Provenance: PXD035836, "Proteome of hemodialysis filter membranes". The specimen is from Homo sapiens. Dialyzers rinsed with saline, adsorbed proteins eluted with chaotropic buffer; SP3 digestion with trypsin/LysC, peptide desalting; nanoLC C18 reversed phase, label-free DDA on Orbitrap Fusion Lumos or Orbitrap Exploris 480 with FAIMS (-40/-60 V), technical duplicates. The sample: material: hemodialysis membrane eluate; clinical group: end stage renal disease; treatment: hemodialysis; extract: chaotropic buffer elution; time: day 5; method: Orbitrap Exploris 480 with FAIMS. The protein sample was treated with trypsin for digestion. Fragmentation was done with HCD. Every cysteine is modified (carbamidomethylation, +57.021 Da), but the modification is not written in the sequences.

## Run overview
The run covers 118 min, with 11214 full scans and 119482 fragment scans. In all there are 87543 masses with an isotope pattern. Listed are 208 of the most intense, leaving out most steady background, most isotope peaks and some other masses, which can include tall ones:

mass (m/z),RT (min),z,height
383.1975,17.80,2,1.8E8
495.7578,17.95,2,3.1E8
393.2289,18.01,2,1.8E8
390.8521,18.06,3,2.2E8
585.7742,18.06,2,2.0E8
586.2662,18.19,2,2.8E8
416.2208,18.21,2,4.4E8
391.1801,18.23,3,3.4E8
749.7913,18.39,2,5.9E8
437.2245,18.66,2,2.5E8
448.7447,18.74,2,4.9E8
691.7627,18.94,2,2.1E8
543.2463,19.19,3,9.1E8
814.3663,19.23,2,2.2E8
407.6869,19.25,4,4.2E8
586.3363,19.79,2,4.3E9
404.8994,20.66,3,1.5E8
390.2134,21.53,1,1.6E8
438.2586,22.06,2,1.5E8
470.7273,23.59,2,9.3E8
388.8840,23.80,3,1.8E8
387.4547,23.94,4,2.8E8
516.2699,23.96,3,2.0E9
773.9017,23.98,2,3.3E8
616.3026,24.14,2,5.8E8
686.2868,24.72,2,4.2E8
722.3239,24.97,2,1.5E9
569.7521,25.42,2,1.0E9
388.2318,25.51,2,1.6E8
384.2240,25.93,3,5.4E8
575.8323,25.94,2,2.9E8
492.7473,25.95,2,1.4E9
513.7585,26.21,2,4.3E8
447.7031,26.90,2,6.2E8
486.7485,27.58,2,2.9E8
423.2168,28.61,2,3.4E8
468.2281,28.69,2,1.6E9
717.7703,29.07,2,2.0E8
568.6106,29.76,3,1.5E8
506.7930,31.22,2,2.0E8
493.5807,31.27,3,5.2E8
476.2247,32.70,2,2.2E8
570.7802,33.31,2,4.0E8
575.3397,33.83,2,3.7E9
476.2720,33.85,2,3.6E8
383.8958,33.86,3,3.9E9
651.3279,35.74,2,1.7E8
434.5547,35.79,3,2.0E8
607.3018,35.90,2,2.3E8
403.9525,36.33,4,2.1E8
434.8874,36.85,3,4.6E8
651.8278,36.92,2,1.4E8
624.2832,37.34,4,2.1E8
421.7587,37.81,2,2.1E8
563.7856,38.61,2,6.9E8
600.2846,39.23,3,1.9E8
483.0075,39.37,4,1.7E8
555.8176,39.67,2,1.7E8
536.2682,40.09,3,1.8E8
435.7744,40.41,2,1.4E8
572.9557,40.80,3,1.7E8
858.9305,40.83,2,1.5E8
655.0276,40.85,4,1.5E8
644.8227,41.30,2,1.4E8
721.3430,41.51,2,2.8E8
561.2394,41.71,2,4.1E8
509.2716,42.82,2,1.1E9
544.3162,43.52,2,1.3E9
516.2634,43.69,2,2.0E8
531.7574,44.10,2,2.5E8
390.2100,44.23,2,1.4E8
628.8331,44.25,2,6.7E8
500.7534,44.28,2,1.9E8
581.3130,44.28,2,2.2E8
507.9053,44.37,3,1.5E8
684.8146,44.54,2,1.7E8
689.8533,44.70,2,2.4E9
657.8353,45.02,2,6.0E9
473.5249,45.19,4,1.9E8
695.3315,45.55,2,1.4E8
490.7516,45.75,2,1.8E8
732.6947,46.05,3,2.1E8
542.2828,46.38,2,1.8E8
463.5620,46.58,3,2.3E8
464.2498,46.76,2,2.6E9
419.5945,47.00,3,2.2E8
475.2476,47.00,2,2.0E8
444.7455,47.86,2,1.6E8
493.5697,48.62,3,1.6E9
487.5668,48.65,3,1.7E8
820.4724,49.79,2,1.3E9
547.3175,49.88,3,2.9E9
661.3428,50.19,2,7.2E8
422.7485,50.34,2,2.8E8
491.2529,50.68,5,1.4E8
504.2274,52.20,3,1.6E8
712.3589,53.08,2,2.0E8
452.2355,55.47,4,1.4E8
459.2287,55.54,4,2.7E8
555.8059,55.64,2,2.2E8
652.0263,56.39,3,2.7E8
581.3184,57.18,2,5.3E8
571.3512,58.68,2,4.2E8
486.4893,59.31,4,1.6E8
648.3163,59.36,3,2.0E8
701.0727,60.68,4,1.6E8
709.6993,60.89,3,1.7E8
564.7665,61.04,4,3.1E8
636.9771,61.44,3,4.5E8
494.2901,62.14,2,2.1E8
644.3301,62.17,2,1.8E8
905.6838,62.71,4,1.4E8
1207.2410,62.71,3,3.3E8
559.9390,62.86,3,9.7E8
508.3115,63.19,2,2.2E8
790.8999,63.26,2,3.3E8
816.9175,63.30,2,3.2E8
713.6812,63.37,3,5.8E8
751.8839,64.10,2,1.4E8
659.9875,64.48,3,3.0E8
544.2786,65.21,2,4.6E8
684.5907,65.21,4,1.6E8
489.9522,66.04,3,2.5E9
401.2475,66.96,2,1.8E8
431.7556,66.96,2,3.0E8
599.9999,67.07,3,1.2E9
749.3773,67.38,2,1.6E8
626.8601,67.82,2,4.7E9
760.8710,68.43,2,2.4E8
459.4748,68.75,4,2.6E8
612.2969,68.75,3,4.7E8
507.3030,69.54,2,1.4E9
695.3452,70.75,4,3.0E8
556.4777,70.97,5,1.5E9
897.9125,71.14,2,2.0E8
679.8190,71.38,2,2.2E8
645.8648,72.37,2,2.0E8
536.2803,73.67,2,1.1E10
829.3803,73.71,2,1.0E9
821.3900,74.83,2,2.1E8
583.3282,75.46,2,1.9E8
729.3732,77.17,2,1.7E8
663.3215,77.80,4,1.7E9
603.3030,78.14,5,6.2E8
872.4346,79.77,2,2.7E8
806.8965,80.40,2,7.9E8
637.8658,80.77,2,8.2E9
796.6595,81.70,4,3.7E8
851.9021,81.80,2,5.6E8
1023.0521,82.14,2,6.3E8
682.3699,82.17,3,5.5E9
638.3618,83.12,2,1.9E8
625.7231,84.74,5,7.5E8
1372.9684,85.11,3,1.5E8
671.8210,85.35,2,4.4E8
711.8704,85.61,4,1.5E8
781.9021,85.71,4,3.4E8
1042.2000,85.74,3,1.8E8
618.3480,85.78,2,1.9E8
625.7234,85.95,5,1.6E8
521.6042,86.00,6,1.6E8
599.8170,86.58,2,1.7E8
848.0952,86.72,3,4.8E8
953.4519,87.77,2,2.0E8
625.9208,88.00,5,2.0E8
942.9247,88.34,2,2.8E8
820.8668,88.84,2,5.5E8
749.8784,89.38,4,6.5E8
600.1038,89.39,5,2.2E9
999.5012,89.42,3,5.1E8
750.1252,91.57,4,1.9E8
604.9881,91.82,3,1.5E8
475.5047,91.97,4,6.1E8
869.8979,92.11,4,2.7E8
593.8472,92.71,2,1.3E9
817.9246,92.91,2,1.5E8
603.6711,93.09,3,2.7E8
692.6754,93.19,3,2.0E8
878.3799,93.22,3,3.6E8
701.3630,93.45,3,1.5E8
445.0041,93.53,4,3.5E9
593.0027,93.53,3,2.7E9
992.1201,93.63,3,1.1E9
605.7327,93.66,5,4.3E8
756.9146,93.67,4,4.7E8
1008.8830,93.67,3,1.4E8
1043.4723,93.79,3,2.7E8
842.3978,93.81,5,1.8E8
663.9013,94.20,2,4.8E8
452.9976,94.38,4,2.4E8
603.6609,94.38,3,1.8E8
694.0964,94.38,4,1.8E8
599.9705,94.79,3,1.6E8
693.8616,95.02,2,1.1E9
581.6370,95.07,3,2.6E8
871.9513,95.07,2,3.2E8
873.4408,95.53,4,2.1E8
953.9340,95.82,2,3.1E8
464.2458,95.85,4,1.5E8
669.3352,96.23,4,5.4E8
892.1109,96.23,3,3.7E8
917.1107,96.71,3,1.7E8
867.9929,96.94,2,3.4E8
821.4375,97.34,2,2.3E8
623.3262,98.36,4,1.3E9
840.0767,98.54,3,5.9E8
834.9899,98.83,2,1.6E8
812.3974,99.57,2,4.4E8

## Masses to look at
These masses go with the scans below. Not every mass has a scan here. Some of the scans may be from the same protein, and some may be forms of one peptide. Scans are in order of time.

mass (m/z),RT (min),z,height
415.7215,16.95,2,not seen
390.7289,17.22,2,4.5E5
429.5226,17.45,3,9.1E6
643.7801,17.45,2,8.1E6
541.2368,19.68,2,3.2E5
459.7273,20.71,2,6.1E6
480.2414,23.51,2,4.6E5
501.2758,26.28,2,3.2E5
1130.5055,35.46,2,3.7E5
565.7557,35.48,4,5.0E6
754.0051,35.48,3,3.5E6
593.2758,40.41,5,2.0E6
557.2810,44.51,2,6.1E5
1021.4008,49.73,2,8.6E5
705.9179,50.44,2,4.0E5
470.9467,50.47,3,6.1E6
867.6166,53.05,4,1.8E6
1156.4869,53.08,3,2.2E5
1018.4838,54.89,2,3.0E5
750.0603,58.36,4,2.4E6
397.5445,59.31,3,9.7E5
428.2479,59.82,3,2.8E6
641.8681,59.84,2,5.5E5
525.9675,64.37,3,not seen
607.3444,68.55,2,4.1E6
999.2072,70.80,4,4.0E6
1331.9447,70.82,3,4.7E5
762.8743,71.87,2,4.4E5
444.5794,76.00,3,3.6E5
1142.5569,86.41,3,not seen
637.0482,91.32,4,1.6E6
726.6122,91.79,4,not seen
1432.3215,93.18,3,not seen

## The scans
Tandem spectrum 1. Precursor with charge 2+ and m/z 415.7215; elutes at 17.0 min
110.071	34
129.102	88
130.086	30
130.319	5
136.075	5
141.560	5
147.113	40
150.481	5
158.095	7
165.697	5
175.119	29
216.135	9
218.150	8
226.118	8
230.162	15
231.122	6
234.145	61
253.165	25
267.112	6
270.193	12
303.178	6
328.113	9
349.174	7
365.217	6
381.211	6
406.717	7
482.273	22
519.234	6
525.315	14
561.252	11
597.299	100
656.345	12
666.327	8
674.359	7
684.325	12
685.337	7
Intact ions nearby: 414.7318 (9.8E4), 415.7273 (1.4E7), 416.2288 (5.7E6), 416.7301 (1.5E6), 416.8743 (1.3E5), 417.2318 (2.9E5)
Putative IDs:
1. LRPDDSK 95%
Matched peaks:
110.071	34	?
129.102	88	y1-H2O
130.086	30	y1-NH3
130.319	5	?
136.075	5	?
141.560	5	?
147.113	40	y1
150.481	5	?
158.095	7	?
165.697	5	?
175.119	29	?
216.135	9	y2-H2O
218.150	8	?
226.118	8	?
230.162	15	?
231.122	6	?
234.145	61	y2
253.165	25	b2-NH3
267.112	6	?
270.193	12	b2
303.178	6	?
328.113	9	int PDD
349.174	7	y3
365.217	6	?
381.211	6	?
406.717	7	prec-H2O(2+)
482.273	22	b4
519.234	6	?
525.315	14	?
561.252	11	y5
597.299	100	b5
656.345	12	?
666.327	8	b6-H2O
674.359	7	?
684.325	12	b6
685.337	7	?

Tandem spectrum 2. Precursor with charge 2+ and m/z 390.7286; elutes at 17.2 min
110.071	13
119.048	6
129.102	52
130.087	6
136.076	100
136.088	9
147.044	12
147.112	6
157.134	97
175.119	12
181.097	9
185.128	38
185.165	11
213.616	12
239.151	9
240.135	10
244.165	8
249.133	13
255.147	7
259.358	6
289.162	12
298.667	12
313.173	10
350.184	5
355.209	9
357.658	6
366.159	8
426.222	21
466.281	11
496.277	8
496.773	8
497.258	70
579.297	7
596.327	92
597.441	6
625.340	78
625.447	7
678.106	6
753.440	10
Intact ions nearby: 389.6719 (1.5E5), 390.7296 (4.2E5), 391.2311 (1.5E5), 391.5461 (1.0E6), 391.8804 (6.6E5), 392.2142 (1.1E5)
Putative IDs:
1. AIVAHNR 99%
Matched peaks:
110.071	13	imm. H
119.048	6	?
129.102	52	?
130.087	6	?
136.076	100	?
136.088	9	?
147.044	12	?
147.112	6	?
157.134	97	a2
175.119	12	y1
181.097	9	?
185.128	38	b2
185.165	11	?
213.616	12	?
239.151	9	?
240.135	10	?
244.165	8	?
249.133	13	y4(2+)
255.147	7	?
259.358	6	?
289.162	12	y2
298.667	12	y5(2+)
313.173	10	?
350.184	5	?
355.209	9	y6(2+)
357.658	6	?
366.159	8	?
426.222	21	y3
466.281	11	?
496.277	8	?
496.773	8	?
497.258	70	y4
579.297	7	y5-NH3
596.327	92	y5
597.441	6	?
625.340	78	?
625.447	7	?
678.106	6	?
753.440	10	?

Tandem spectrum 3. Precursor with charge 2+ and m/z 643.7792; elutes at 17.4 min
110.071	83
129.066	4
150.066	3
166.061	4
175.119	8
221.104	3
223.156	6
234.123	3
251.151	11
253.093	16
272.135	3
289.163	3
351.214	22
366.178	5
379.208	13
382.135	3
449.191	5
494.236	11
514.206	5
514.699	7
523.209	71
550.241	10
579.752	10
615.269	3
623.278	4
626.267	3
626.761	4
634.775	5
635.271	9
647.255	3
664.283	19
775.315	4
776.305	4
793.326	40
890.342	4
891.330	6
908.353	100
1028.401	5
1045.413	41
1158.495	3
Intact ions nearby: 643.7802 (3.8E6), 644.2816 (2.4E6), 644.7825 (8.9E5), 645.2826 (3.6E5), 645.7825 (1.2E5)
Putative IDs:
1. GALHDENTCNR 99%
Matched peaks:
110.071	83	imm. H
129.066	4	b2
150.066	3	?
166.061	4	?
175.119	8	y1
221.104	3	?
223.156	6	int LH-CO
234.123	3	?
251.151	11	int LH
253.093	16	int HD
272.135	3	y2-NH3
289.163	3	y2
351.214	22	a4
366.178	5	int LHD
379.208	13	b4
382.135	3	int HDE
449.191	5	y3
494.236	11	b5
514.206	5	y8-H2O(2+)
514.699	7	y8-NH3(2+)
523.209	71	y8(2+)
550.241	10	y4
579.752	10	y9(2+)
615.269	3	y10(2+)
623.278	4	b6
626.267	3	?
626.761	4	?
634.775	5	prec-H2O(2+)
635.271	9	prec-NH3(2+)
647.255	3	y5-NH3
664.283	19	y5
775.315	4	y6-H2O
776.305	4	y6-NH3
793.326	40	y6
890.342	4	y7-H2O
891.330	6	y7-NH3
908.353	100	y7
1028.401	5	?
1045.413	41	y8
1158.495	3	y9

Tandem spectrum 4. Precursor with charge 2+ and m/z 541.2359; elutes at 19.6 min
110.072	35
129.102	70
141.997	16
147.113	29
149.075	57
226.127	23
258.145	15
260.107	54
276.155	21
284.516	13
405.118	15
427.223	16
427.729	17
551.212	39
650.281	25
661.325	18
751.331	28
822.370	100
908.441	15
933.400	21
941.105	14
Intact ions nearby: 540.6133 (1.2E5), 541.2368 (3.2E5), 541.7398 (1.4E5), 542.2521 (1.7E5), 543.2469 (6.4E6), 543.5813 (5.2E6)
Putative IDs:
1. MQATVCDEK 99%
Matched peaks:
110.072	35	?
129.102	70	y1-H2O
141.997	16	?
147.113	29	y1
149.075	57	?
226.127	23	?
258.145	15	y2-H2O
260.107	54	b2
276.155	21	y2
284.516	13	?
405.118	15	?
427.223	16	?
427.729	17	?
551.212	39	y4
650.281	25	y5
661.325	18	?
751.331	28	y6
822.370	100	y7
908.441	15	?
933.400	21	y8-NH3
941.105	14	?

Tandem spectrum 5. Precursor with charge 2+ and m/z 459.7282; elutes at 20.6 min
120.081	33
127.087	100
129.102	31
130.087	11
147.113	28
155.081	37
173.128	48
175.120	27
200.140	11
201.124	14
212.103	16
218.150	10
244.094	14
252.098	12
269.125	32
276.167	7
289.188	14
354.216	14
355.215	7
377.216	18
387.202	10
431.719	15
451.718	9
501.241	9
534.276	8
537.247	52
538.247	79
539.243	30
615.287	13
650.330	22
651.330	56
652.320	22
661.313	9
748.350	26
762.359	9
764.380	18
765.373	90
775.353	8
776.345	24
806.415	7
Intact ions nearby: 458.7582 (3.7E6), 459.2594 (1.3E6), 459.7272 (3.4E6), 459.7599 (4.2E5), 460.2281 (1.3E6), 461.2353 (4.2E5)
Putative IDs:
1. GPNICTTR 99%
Matched peaks:
120.081	33	?
127.087	100	a2
129.102	31	?
130.087	11	?
147.113	28	?
155.081	37	b2
173.128	48	?
175.120	27	y1
200.140	11	?
201.124	14	?
212.103	16	?
218.150	10	?
244.094	14	?
252.098	12	b3-NH3
269.125	32	b3
276.167	7	y2
289.188	14	?
354.216	14	?
355.215	7	?
377.216	18	y3
387.202	10	?
431.719	15	?
451.718	9	?
501.241	9	?
534.276	8	?
537.247	52	y4
538.247	79	?
539.243	30	?
615.287	13	?
650.330	22	y5
651.330	56	?
652.320	22	?
661.313	9	?
748.350	26	?
762.359	9	?
764.380	18	y6
765.373	90	?
775.353	8	?
776.345	24	?
806.415	7	?

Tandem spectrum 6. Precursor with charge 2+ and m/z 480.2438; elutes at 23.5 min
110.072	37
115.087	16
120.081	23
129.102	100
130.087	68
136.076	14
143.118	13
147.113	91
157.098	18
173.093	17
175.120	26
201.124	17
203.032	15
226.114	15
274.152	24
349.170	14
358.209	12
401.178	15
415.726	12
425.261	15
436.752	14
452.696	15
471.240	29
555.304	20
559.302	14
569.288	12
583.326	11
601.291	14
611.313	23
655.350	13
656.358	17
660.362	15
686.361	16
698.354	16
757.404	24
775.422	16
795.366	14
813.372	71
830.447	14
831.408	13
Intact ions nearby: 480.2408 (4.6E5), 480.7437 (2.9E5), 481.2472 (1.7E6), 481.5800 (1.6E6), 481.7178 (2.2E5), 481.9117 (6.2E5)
Putative IDs:
1. EDRPLSDK 99%
Matched peaks:
110.072	37	?
115.087	16	?
120.081	23	?
129.102	100	y1-H2O
130.087	68	y1-NH3
136.076	14	?
143.118	13	?
147.113	91	y1
157.098	18	?
173.093	17	?
175.120	26	?
201.124	17	int LS
203.032	15	?
226.114	15	?
274.152	24	?
349.170	14	y3
358.209	12	y6(2+)
401.178	15	b3
415.726	12	y7(2+)
425.261	15	?
436.752	14	?
452.696	15	?
471.240	29	prec-H2O(2+)
555.304	20	?
559.302	14	y5
569.288	12	?
583.326	11	?
601.291	14	?
611.313	23	b5
655.350	13	?
656.358	17	?
660.362	15	?
686.361	16	?
698.354	16	b6
757.404	24	?
775.422	16	?
795.366	14	b7-H2O
813.372	71	b7
830.447	14	y7
831.408	13	?

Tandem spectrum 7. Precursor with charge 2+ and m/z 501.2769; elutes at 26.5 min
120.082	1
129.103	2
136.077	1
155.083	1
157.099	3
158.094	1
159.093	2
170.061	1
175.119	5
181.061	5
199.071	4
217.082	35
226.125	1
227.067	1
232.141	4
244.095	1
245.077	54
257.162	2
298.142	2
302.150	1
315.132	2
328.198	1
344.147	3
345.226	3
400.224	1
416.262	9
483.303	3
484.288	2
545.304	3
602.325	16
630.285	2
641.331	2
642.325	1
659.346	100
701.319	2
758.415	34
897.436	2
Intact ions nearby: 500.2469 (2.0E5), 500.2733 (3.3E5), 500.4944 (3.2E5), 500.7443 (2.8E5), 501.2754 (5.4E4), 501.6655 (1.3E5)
Putative IDs:
1. KDRGEGLAR 99%
Matched peaks:
120.082	1	?
129.103	2	?
136.077	1	?
155.083	1	?
157.099	3	?
158.094	1	y1-NH3
159.093	2	?
170.061	1	?
175.119	5	y1
181.061	5	?
199.071	4	?
217.082	35	?
226.125	1	?
227.067	1	?
232.141	4	?
244.095	1	?
245.077	54	?
257.162	2	?
298.142	2	?
302.150	1	?
315.132	2	?
328.198	1	?
344.147	3	?
345.226	3	?
400.224	1	?
416.262	9	y4
483.303	3	?
484.288	2	?
545.304	3	y5
602.325	16	y6
630.285	2	?
641.331	2	?
642.325	1	?
659.346	100	?
701.319	2	?
758.415	34	?
897.436	2	?

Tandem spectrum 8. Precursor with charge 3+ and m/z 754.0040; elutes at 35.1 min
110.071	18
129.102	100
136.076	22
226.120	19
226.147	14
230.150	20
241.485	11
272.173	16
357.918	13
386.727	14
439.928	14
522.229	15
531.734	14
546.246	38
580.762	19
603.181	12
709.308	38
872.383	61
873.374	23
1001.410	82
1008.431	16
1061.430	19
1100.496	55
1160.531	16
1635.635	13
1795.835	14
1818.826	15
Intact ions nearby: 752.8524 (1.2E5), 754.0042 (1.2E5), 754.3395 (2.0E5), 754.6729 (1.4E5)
Putative IDs:
1. TKEEYGHSEVVEYYCNPR 90%
Matched peaks:
110.071	18	imm. H
129.102	100	?
136.076	22	imm. Y
226.120	19	?
226.147	14	?
230.150	20	b2
241.485	11	?
272.173	16	y2
357.918	13	?
386.727	14	?
439.928	14	?
522.229	15	b9-H2O(2+)
531.734	14	?
546.246	38	y4
580.762	19	b10(2+)
603.181	12	?
709.308	38	y5
872.383	61	y6
873.374	23	?
1001.410	82	y7
1008.431	16	?
1061.430	19	?
1100.496	55	y8
1160.531	16	b10
1635.635	13	?
1795.835	14	?
1818.826	15	?

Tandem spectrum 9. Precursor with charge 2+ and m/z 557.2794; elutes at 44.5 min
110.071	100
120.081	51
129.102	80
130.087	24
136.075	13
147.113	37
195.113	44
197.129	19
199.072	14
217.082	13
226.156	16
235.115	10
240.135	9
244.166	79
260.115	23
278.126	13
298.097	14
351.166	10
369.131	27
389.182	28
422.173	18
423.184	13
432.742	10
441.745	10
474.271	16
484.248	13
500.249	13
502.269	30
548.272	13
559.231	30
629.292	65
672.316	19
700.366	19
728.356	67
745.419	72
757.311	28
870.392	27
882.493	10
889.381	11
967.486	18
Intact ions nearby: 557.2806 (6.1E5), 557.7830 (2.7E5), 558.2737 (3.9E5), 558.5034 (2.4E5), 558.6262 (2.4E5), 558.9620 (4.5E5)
Putative IDs:
1. ACHPGYALPK 99%
Matched peaks:
110.071	100	imm. H
120.081	51	?
129.102	80	y1-H2O
130.087	24	y1-NH3
136.075	13	imm. Y
147.113	37	y1
195.113	44	?
197.129	19	?
199.072	14	?
217.082	13	?
226.156	16	y2-H2O
235.115	10	?
240.135	9	?
244.166	79	y2
260.115	23	?
278.126	13	?
298.097	14	?
351.166	10	?
369.131	27	b3
389.182	28	int PGYA
422.173	18	?
423.184	13	?
432.742	10	?
441.745	10	y8(2+)
474.271	16	?
484.248	13	?
500.249	13	?
502.269	30	int PGYAL
548.272	13	prec-H2O(2+)
559.231	30	?
629.292	65	?
672.316	19	?
700.366	19	?
728.356	67	?
745.419	72	y7
757.311	28	b7
870.392	27	b8
882.493	10	y8
889.381	11	?
967.486	18	?

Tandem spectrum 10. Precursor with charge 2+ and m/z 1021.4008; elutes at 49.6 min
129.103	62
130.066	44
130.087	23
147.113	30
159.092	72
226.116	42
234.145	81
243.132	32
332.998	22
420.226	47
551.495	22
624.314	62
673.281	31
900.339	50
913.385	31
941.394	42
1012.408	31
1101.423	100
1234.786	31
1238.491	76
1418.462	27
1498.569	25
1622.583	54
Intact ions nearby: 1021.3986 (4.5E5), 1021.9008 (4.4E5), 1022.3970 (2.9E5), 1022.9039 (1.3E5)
Putative IDs:
1. IEGDEEMHCSDDGFWSK 99%
Matched peaks:
129.103	62	y1-H2O
130.066	44	?
130.087	23	y1-NH3
147.113	30	y1
159.092	72	imm. W
226.116	42	?
234.145	81	y2
243.132	32	b2
332.998	22	?
420.226	47	y3
551.495	22	?
624.314	62	y5
673.281	31	?
900.339	50	y15(2+)
913.385	31	?
941.394	42	y8
1012.408	31	prec-H2O(2+)
1101.423	100	y9
1234.786	31	?
1238.491	76	y10
1418.462	27	b12
1498.569	25	y12
1622.583	54	b14

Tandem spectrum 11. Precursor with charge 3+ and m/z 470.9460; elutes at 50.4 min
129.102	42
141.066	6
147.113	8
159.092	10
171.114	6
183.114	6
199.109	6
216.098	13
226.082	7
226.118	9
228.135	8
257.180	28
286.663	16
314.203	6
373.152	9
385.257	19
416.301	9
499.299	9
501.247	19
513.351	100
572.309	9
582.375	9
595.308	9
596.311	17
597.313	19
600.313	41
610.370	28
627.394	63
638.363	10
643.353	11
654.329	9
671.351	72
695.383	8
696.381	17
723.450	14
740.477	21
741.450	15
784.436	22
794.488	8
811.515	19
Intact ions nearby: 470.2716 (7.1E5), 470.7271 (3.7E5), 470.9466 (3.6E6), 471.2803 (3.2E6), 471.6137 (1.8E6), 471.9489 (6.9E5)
Putative IDs:
1. KGEWVALNPLRK 99%
Matched peaks:
129.102	42	y1-H2O
141.066	6	?
147.113	8	y1
159.092	10	imm. W
171.114	6	int VA
183.114	6	?
199.109	6	?
216.098	13	?
226.082	7	?
226.118	9	?
228.135	8	int LN
257.180	28	y4(2+)
286.663	16	?
314.203	6	y5(2+)
373.152	9	int GEW
385.257	19	?
416.301	9	y3
499.299	9	?
501.247	19	b4
513.351	100	y4
572.309	9	?
582.375	9	?
595.308	9	?
596.311	17	?
597.313	19	?
600.313	41	b5
610.370	28	y5-NH3
627.394	63	y5
638.363	10	?
643.353	11	a6
654.329	9	b6-NH3
671.351	72	b6
695.383	8	?
696.381	17	?
723.450	14	y6-NH3
740.477	21	y6
741.450	15	?
784.436	22	b7
794.488	8	y7-NH3
811.515	19	y7

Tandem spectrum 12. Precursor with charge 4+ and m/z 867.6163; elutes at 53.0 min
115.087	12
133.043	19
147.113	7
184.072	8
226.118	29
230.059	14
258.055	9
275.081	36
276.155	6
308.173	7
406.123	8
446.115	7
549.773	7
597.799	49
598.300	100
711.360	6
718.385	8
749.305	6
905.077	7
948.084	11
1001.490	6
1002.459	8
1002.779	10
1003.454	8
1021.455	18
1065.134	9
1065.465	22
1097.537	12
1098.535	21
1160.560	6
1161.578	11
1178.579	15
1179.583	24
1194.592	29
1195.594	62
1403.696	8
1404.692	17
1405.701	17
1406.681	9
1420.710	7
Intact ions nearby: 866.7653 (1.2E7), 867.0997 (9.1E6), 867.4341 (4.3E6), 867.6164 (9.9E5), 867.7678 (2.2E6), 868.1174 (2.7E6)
Putative IDs:
1. CNMGYEYSERGDAVCTESGWRPLPSCEEK 90%
Matched peaks:
115.087	12	?
133.043	19	a1
147.113	7	y1
184.072	8	?
226.118	29	?
230.059	14	?
258.055	9	b2-NH3
275.081	36	b2
276.155	6	y2
308.173	7	?
406.123	8	b3
446.115	7	b4-NH3
549.773	7	y9-NH3(2+)
597.799	49	?
598.300	100	?
711.360	6	?
718.385	8	?
749.305	6	y6
905.077	7	y23(3+)
948.084	11	y24(3+)
1001.490	6	?
1002.459	8	y25(3+)
1002.779	10	?
1003.454	8	y17(2+)
1021.455	18	y26(3+)
1065.134	9	y27(3+)
1065.465	22	y27(3+)+i
1097.537	12	y9-H2O
1098.535	21	y9-NH3
1160.560	6	?
1161.578	11	?
1178.579	15	?
1179.583	24	?
1194.592	29	?
1195.594	62	?
1403.696	8	?
1404.692	17	?
1405.701	17	?
1406.681	9	?
1420.710	7	?
Apparently also in the isolation window: LGHPEALSAGTGSPQPPSFTYAQQR (3+, m/z 866.43): 308.173 b3, 718.385 b7, 1178.579 b13, 1194.592 y10, 1403.696 b15

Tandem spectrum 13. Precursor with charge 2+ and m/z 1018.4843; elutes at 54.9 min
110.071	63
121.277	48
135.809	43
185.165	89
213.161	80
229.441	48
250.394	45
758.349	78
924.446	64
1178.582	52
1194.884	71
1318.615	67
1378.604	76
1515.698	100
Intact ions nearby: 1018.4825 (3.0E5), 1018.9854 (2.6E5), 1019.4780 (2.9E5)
Putative IDs:
1. IVSSAMEPDREYHFGQAV 60%
Matched peaks:
110.071	63	imm. H
121.277	48	?
135.809	43	?
185.165	89	a2
213.161	80	b2
229.441	48	?
250.394	45	?
758.349	78	b13(2+)
924.446	64	?
1178.582	52	?
1194.884	71	?
1318.615	67	y11
1378.604	76	b12
1515.698	100	b13

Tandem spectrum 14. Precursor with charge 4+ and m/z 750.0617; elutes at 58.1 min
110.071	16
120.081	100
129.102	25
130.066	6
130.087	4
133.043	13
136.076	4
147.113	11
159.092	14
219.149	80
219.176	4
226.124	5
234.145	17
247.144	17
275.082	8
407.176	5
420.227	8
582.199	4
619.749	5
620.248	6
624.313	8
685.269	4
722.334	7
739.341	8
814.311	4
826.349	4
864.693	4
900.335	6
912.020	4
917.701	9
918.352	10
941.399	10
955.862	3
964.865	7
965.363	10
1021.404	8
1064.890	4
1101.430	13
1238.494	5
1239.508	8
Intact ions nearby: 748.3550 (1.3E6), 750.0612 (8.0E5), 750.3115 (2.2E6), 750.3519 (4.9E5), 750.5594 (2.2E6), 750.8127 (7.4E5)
Against scan 10, the neutral mass is about 955.43 Da heavier. The peaks in common include that scan's y1, y2, y3, y5, y8, y9, y10 and y15(2+).
Putative IDs:
1. FVCNSGYKIEGDEEMHCSDDGFWSK 99%
Matched peaks:
110.071	16	imm. H
120.081	100	imm. F
129.102	25	y1-H2O
130.066	6	?
130.087	4	y1-NH3
133.043	13	imm. C(cam)
136.076	4	imm. Y
147.113	11	y1
159.092	14	imm. W
219.149	80	a2
219.176	4	?
226.124	5	?
234.145	17	y2
247.144	17	b2
275.082	8	int CN
407.176	5	b3
420.227	8	y3
582.199	4	?
619.749	5	y10(2+)
620.248	6	y10(2+)+i
624.313	8	y5
685.269	4	y11(2+)
722.334	7	?
739.341	8	y6
814.311	4	y13(2+)
826.349	4	?
864.693	4	?
900.335	6	y15(2+)
912.020	4	?
917.701	9	y23(3+)
918.352	10	?
941.399	10	y8
955.862	3	y16-H2O(2+)
964.865	7	y16(2+)
965.363	10	y16(2+)+i
1021.404	8	y17(2+)
1064.890	4	?
1101.430	13	y9
1238.494	5	y10
1239.508	8	?

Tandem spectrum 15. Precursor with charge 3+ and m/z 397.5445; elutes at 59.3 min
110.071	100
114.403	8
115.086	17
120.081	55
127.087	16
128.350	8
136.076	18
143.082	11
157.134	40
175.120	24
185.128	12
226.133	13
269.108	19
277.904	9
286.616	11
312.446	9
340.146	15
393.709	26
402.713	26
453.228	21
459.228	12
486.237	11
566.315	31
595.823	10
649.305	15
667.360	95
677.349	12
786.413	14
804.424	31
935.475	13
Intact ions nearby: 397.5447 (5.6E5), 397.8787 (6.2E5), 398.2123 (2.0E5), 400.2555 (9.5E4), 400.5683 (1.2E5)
Putative IDs:
1. LAAMHTLFMR 99%
Matched peaks:
110.071	100	imm. H
114.403	8	?
115.086	17	int AA-CO
120.081	55	imm. F
127.087	16	?
128.350	8	?
136.076	18	?
143.082	11	int AA
157.134	40	a2
175.120	24	y1
185.128	12	b2
226.133	13	?
269.108	19	int MH
277.904	9	?
286.616	11	?
312.446	9	?
340.146	15	int AMH
393.709	26	y6-H2O(2+)
402.713	26	y6(2+)
453.228	21	y3
459.228	12	y7-H2O(2+)
486.237	11	?
566.315	31	y4
595.823	10	?
649.305	15	?
667.360	95	y5
677.349	12	?
786.413	14	y6-H2O
804.424	31	y6
935.475	13	y7

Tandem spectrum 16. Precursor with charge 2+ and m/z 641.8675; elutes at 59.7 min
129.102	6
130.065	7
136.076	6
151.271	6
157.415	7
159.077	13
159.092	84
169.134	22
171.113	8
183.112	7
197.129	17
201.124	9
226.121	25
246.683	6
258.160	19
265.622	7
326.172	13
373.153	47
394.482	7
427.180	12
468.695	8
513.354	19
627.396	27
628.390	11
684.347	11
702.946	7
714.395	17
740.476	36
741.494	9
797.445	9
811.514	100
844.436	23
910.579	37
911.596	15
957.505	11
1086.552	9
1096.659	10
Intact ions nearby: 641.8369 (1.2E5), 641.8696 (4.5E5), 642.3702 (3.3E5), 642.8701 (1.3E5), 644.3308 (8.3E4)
Against scan 11, this peptide measures about 128.10 Da lighter. Recurring here: scan 11's y4, y5, y6 and y7. Moved by the same mass: scan 11's b4 to 373.153 (b3 here).
Putative IDs:
1. GEWVALNPLRK 99%
Matched peaks:
129.102	6	y1-H2O
130.065	7	?
136.076	6	?
151.271	6	?
157.415	7	?
159.077	13	a2
159.092	84	imm. W
169.134	22	?
171.113	8	int VA
183.112	7	?
197.129	17	?
201.124	9	?
226.121	25	?
246.683	6	?
258.160	19	?
265.622	7	?
326.172	13	?
373.153	47	b3
394.482	7	?
427.180	12	?
468.695	8	?
513.354	19	y4
627.396	27	y5
628.390	11	?
684.347	11	?
702.946	7	?
714.395	17	?
740.476	36	y6
741.494	9	?
797.445	9	?
811.514	100	y7
844.436	23	?
910.579	37	y8
911.596	15	?
957.505	11	?
1086.552	9	?
1096.659	10	y9

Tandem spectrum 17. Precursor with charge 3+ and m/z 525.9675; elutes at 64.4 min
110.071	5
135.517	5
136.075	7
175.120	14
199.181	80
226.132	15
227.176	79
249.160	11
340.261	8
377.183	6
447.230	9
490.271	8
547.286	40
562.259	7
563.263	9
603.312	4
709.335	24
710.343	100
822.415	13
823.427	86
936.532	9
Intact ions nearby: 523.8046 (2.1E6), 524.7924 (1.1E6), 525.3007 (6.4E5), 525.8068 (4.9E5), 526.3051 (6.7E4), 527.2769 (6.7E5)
Putative IDs: no reliable match

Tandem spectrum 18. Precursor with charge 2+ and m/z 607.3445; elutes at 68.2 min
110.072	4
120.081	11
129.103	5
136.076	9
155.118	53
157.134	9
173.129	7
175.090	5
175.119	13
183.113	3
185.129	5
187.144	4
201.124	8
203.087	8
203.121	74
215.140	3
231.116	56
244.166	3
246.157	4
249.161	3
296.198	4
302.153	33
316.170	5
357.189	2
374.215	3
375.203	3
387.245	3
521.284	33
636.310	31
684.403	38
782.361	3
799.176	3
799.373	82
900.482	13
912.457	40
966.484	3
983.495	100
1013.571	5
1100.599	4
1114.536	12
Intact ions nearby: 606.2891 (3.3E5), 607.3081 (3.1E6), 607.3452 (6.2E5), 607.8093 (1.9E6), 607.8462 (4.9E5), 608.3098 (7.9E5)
Putative IDs:
1. LSLTDPLVAER 90%
Matched peaks:
110.072	4	?
120.081	11	?
129.103	5	?
136.076	9	?
155.118	53	?
157.134	9	?
173.129	7	a2
175.090	5	?
175.119	13	y1
183.113	3	b2-H2O
185.129	5	?
187.144	4	?
201.124	8	b2
203.087	8	?
203.121	74	?
215.140	3	?
231.116	56	?
244.166	3	?
246.157	4	?
249.161	3	?
296.198	4	b3-H2O
302.153	33	?
316.170	5	?
357.189	2	y3-H2O
374.215	3	?
375.203	3	y3
387.245	3	?
521.284	33	?
636.310	31	?
684.403	38	y6
782.361	3	?
799.176	3	?
799.373	82	?
900.482	13	y8
912.457	40	?
966.484	3	?
983.495	100	?
1013.571	5	y9
1100.599	4	y10
1114.536	12	?
Apparently also in the isolation window: VMALYDFQAR (2+, m/z 607.31): 231.116 b2, 246.157 y2, 302.153 b3, 374.215 y3, 521.284 y4, 636.310 y5, 799.373 y6, 912.457 y7, 983.495 y8, 1114.536 y9

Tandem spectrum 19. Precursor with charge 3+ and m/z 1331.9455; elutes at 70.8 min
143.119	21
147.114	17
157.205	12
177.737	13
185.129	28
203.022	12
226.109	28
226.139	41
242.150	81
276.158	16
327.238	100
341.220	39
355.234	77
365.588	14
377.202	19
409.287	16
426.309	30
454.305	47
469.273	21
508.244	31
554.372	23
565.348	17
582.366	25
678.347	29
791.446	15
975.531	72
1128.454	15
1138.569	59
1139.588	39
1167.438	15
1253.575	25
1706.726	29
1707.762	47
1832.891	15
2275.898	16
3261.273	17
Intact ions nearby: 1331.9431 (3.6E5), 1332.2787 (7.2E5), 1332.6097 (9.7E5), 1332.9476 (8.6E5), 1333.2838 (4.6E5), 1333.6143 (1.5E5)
Putative IDs:
1. LAGIVQPNDGQCHVGSDNHYSASTTMDYPSLGLMTEK 90%
Matched peaks:
143.119	21	?
147.114	17	y1
157.205	12	?
177.737	13	?
185.129	28	b2
203.022	12	?
226.109	28	?
226.139	41	?
242.150	81	b3
276.158	16	y2
327.238	100	a4
341.220	39	int IVQ
355.234	77	b4
365.588	14	?
377.202	19	y3
409.287	16	?
426.309	30	a5
454.305	47	b5
469.273	21	?
508.244	31	y4
554.372	23	?
565.348	17	?
582.366	25	b6
678.347	29	y6
791.446	15	y7
975.531	72	y9
1128.454	15	?
1138.569	59	y10
1139.588	39	?
1167.438	15	?
1253.575	25	b12
1706.726	29	y31(2+)
1707.762	47	?
1832.891	15	?
2275.898	16	?
3261.273	17	?

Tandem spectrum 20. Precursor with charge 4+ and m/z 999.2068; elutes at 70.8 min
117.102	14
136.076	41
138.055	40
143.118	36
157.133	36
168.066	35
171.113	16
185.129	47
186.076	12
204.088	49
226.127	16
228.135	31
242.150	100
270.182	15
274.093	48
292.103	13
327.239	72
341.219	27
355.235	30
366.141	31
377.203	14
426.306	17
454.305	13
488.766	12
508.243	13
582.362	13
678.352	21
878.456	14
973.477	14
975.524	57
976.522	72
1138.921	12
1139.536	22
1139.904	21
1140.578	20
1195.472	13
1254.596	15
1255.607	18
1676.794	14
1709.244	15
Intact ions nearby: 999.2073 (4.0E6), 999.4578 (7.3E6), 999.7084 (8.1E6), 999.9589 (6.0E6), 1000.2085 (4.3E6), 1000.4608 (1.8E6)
The same neutral mass as scan 19, in a different charge state and at about the same time. Recurring here: scan 19's b3, b4, b5, b6, y3, y4, y6 and y9.
Putative IDs:
1. LAGIVQPNDGQCHVGSDNHYSASTTMDYPSLGLMTEK 90%
Matched peaks:
117.102	14	?
136.076	41	imm. Y
138.055	40	?
143.118	36	?
157.133	36	a2
168.066	35	?
171.113	16	?
185.129	47	b2
186.076	12	?
204.088	49	?
226.127	16	?
228.135	31	?
242.150	100	b3
270.182	15	int GIV
274.093	48	?
292.103	13	?
327.239	72	a4
341.219	27	int IVQ
355.235	30	b4
366.141	31	?
377.203	14	y3
426.306	17	a5
454.305	13	b5
488.766	12	?
508.243	13	y4
582.362	13	b6
678.352	21	y6
878.456	14	y8
973.477	14	?
975.524	57	y9
976.522	72	?
1138.921	12	?
1139.536	22	?
1139.904	21	?
1140.578	20	?
1195.472	13	?
1254.596	15	?
1255.607	18	?
1676.794	14	?
1709.244	15	?

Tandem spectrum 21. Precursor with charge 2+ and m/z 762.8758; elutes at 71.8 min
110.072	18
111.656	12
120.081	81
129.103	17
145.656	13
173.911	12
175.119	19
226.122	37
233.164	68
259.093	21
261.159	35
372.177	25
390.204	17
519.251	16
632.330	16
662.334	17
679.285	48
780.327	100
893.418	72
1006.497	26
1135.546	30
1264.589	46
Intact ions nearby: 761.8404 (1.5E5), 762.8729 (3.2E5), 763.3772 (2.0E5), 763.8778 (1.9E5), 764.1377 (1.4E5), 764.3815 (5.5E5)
Putative IDs:
1. FLEELLTTQCDR 99%
Matched peaks:
110.072	18	?
111.656	12	?
120.081	81	imm. F
129.103	17	?
145.656	13	?
173.911	12	?
175.119	19	y1
226.122	37	?
233.164	68	a2
259.093	21	int EE
261.159	35	b2
372.177	25	int LEE
390.204	17	b3
519.251	16	b4
632.330	16	b5
662.334	17	?
679.285	48	y5
780.327	100	y6
893.418	72	y7
1006.497	26	y8
1135.546	30	y9
1264.589	46	y10

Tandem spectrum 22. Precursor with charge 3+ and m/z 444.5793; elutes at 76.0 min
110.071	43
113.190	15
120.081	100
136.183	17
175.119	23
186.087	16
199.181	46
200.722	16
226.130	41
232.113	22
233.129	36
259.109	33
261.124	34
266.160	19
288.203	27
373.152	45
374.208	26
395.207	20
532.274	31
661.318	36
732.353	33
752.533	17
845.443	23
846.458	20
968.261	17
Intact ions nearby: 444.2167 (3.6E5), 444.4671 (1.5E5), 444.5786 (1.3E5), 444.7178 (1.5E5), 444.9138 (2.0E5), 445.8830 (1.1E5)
Putative IDs:
1. LLPYLAEDELR 99%
Matched peaks:
110.071	43	?
113.190	15	?
120.081	100	?
136.183	17	?
175.119	23	y1
186.087	16	?
199.181	46	a2
200.722	16	?
226.130	41	?
232.113	22	?
233.129	36	?
259.109	33	?
261.124	34	?
266.160	19	?
288.203	27	y2
373.152	45	?
374.208	26	int LPY
395.207	20	?
532.274	31	y4
661.318	36	y5
732.353	33	y6
752.533	17	?
845.443	23	y7
846.458	20	?
968.261	17	?

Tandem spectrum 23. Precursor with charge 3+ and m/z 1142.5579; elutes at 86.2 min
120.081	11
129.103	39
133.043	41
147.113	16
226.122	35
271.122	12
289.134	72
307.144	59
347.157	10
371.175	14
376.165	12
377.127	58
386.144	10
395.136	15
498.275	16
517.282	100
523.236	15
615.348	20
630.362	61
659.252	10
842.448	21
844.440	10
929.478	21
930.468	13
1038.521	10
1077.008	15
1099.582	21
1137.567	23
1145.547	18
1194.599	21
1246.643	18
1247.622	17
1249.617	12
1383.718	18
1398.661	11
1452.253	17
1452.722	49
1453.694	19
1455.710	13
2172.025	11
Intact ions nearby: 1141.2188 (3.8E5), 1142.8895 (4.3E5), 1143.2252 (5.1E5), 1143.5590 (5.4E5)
Putative IDs:
1. FSCKPGFTIVGPNSVQCYHFGLSPDLPICK 90%
Matched peaks:
120.081	11	imm. F
129.103	39	y1-H2O
133.043	41	imm. C(cam)
147.113	16	y1
226.122	35	?
271.122	12	?
289.134	72	y2-H2O
307.144	59	y2
347.157	10	?
371.175	14	int PIC
376.165	12	int SCK
377.127	58	b3-H2O
386.144	10	?
395.136	15	b3
498.275	16	?
517.282	100	y4
523.236	15	b4
615.348	20	int PGFTIV
630.362	61	y5
659.252	10	?
842.448	21	y7
844.440	10	?
929.478	21	y8
930.468	13	?
1038.521	10	b9
1077.008	15	?
1099.582	21	y10
1137.567	23	b10
1145.547	18	?
1194.599	21	b11
1246.643	18	y11
1247.622	17	?
1249.617	12	?
1383.718	18	y12
1398.661	11	b25(2+)
1452.253	17	?
1452.722	49	?
1453.694	19	?
1455.710	13	?
2172.025	11	?

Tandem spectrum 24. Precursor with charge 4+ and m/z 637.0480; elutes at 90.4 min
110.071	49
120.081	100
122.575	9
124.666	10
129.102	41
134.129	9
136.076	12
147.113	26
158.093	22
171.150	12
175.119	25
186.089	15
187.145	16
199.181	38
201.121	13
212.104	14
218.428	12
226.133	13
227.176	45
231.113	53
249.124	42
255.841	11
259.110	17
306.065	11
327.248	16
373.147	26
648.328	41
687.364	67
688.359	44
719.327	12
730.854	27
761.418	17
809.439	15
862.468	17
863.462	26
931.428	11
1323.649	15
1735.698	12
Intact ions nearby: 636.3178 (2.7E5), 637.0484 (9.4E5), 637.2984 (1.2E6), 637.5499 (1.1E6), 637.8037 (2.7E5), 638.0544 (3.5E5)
Putative IDs: no confident match

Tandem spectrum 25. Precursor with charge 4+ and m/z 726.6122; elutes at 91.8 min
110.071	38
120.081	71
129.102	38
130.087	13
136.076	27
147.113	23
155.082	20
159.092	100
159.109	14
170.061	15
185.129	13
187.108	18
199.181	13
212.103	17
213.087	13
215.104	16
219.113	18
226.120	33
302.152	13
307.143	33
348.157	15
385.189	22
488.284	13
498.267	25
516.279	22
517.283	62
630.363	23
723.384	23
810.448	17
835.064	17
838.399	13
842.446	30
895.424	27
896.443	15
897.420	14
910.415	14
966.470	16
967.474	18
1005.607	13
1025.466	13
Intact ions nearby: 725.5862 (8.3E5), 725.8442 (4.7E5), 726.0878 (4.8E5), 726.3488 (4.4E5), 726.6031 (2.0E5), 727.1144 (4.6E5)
Relative to scan 23, this peptide measures about 522.23 Da lighter. The peaks in common include scan 23's y1, y2, y4, y5 and y7. Moved by the same mass: scan 23's b9 to 516.279 (b5 here).
Putative IDs:
1. PGFTIVGPNSVQCYHFGLSPDLPICK 90%
Matched peaks:
110.071	38	imm. H
120.081	71	imm. F
129.102	38	y1-H2O
130.087	13	y1-NH3
136.076	27	imm. Y
147.113	23	y1
155.082	20	b2
159.092	100	?
159.109	14	?
170.061	15	?
185.129	13	?
187.108	18	int SV
199.181	13	?
212.103	17	int PN
213.087	13	int PD
215.104	16	?
219.113	18	?
226.120	33	?
302.152	13	b3
307.143	33	y2
348.157	15	?
385.189	22	b4-H2O
488.284	13	?
498.267	25	b5-H2O
516.279	22	b5
517.283	62	y4
630.363	23	y5
723.384	23	?
810.448	17	?
835.064	17	?
838.399	13	?
842.446	30	y7
895.424	27	?
896.443	15	?
897.420	14	?
910.415	14	?
966.470	16	?
967.474	18	y16(2+)
1005.607	13	?
1025.466	13	?

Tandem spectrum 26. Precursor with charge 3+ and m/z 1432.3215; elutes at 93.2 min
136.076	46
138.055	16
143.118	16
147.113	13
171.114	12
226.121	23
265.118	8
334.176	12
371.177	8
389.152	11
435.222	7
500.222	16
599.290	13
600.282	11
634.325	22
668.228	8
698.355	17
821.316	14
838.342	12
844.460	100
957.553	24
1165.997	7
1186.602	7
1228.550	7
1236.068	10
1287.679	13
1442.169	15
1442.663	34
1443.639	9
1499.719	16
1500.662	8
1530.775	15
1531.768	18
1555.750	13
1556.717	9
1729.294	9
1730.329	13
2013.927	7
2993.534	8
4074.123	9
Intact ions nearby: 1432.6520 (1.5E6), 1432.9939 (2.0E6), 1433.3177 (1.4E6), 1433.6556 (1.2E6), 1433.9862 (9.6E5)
Putative IDs:
1. AVYTCNEGYQLLGEINYRECDTDGWTNDIPICEVVK 90%
Matched peaks:
136.076	46	imm. Y
138.055	16	?
143.118	16	a2
147.113	13	y1
171.114	12	b2
226.121	23	?
265.118	8	int YT
334.176	12	b3
371.177	8	int PIC
389.152	11	int CEV
435.222	7	b4
500.222	16	int PICE
599.290	13	int PICEV
600.282	11	?
634.325	22	y5
668.228	8	?
698.355	17	int PICEVV
821.316	14	b7-NH3
838.342	12	b7
844.460	100	y7
957.553	24	y8
1165.997	7	?
1186.602	7	y10
1228.550	7	?
1236.068	10	?
1287.679	13	y11
1442.169	15	y24(2+)
1442.663	34	y24(2+)+i
1443.639	9	?
1499.719	16	?
1500.662	8	?
1530.775	15	y13
1531.768	18	y13+i
1555.750	13	?
1556.717	9	?
1729.294	9	y29(2+)
1730.329	13	?
2013.927	7	?
2993.534	8	?
4074.123	9	?

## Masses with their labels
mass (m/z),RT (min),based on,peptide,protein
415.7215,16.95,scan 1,LRPDDSK,ITGB3
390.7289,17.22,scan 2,AIVAHNR,PECAM1
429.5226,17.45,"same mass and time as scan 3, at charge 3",GALHDENTCNR,ITGB3
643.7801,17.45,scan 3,GALHDENTCNR,ITGB3
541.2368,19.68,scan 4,MQATVCDEK,ITGB3
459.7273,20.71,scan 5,GPNICTTR,ITGB3
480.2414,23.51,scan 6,EDRPLSDK,ITGB3
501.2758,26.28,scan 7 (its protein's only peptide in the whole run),KDRGEGLAR,CD34 (rests on one peptide)
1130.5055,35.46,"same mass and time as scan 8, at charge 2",TKEEYGHSEVVEYYCNPR,CFH
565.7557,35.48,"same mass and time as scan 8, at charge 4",TKEEYGHSEVVEYYCNPR,CFH
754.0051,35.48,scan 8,TKEEYGHSEVVEYYCNPR,CFH
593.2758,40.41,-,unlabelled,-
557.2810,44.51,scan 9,ACHPGYALPK,CFH
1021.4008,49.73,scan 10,IEGDEEMHCSDDGFWSK,CFH
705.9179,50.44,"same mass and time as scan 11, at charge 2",KGEWVALNPLRK,CFH
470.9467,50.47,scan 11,KGEWVALNPLRK,CFH
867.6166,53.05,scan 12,CNMGYEYSERGDAVCTESGWRPLPSCEEK,CFH
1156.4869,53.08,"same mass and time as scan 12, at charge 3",CNMGYEYSERGDAVCTESGWRPLPSCEEK,CFH
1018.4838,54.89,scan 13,IVSSAMEPDREYHFGQAV (uncertain),"CFH, if the peptide is right"
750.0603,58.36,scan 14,FVCNSGYKIEGDEEMHCSDDGFWSK,CFH
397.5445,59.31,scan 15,LAAMHTLFMR,EPX
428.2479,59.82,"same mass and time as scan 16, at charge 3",GEWVALNPLRK,CFH
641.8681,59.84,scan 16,GEWVALNPLRK,CFH
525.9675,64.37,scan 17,unlabelled,-
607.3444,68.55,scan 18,LSLTDPLVAER,GP1BB
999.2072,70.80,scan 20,LAGIVQPNDGQCHVGSDNHYSASTTMDYPSLGLMTEK,ITGB3
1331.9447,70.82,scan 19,LAGIVQPNDGQCHVGSDNHYSASTTMDYPSLGLMTEK,ITGB3
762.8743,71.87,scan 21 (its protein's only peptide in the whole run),FLEELLTTQCDR,MYL11 (rests on one peptide)
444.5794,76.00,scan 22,LLPYLAEDELR,GP1BB
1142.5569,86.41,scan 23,FSCKPGFTIVGPNSVQCYHFGLSPDLPICK,CFH
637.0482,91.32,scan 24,unlabelled,-
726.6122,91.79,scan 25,PGFTIVGPNSVQCYHFGLSPDLPICK,CFH
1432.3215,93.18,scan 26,AVYTCNEGYQLLGEINYRECDTDGWTNDIPICEVVK,CFH

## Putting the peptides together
- Scans 1, 3, 4, 5, 6, 19 and 20: 6 peptides of Integrin beta-3 (ITGB3, P05106). These scans cover residues 27-34, 91-98, 118-124, 253-261, 288-324 and 649-659 of its 788 residues.
- Scans 8, 9, 10, 11, 12, 14, 16, 23, 25 and 26: 10 peptides of Complement factor H (CFH, P08603). These scans cover residues 68-79, 110-145, 176-200, 237-265, 415-424, 595-624 and 645-662 of its 1231 residues. Scan 13 may belong here too.
- Scans 18 and 22: 2 peptides of Platelet glycoprotein Ib beta chain (GP1BB, P13224). These scans cover residues 128-138 and 190-200 of its 206 residues.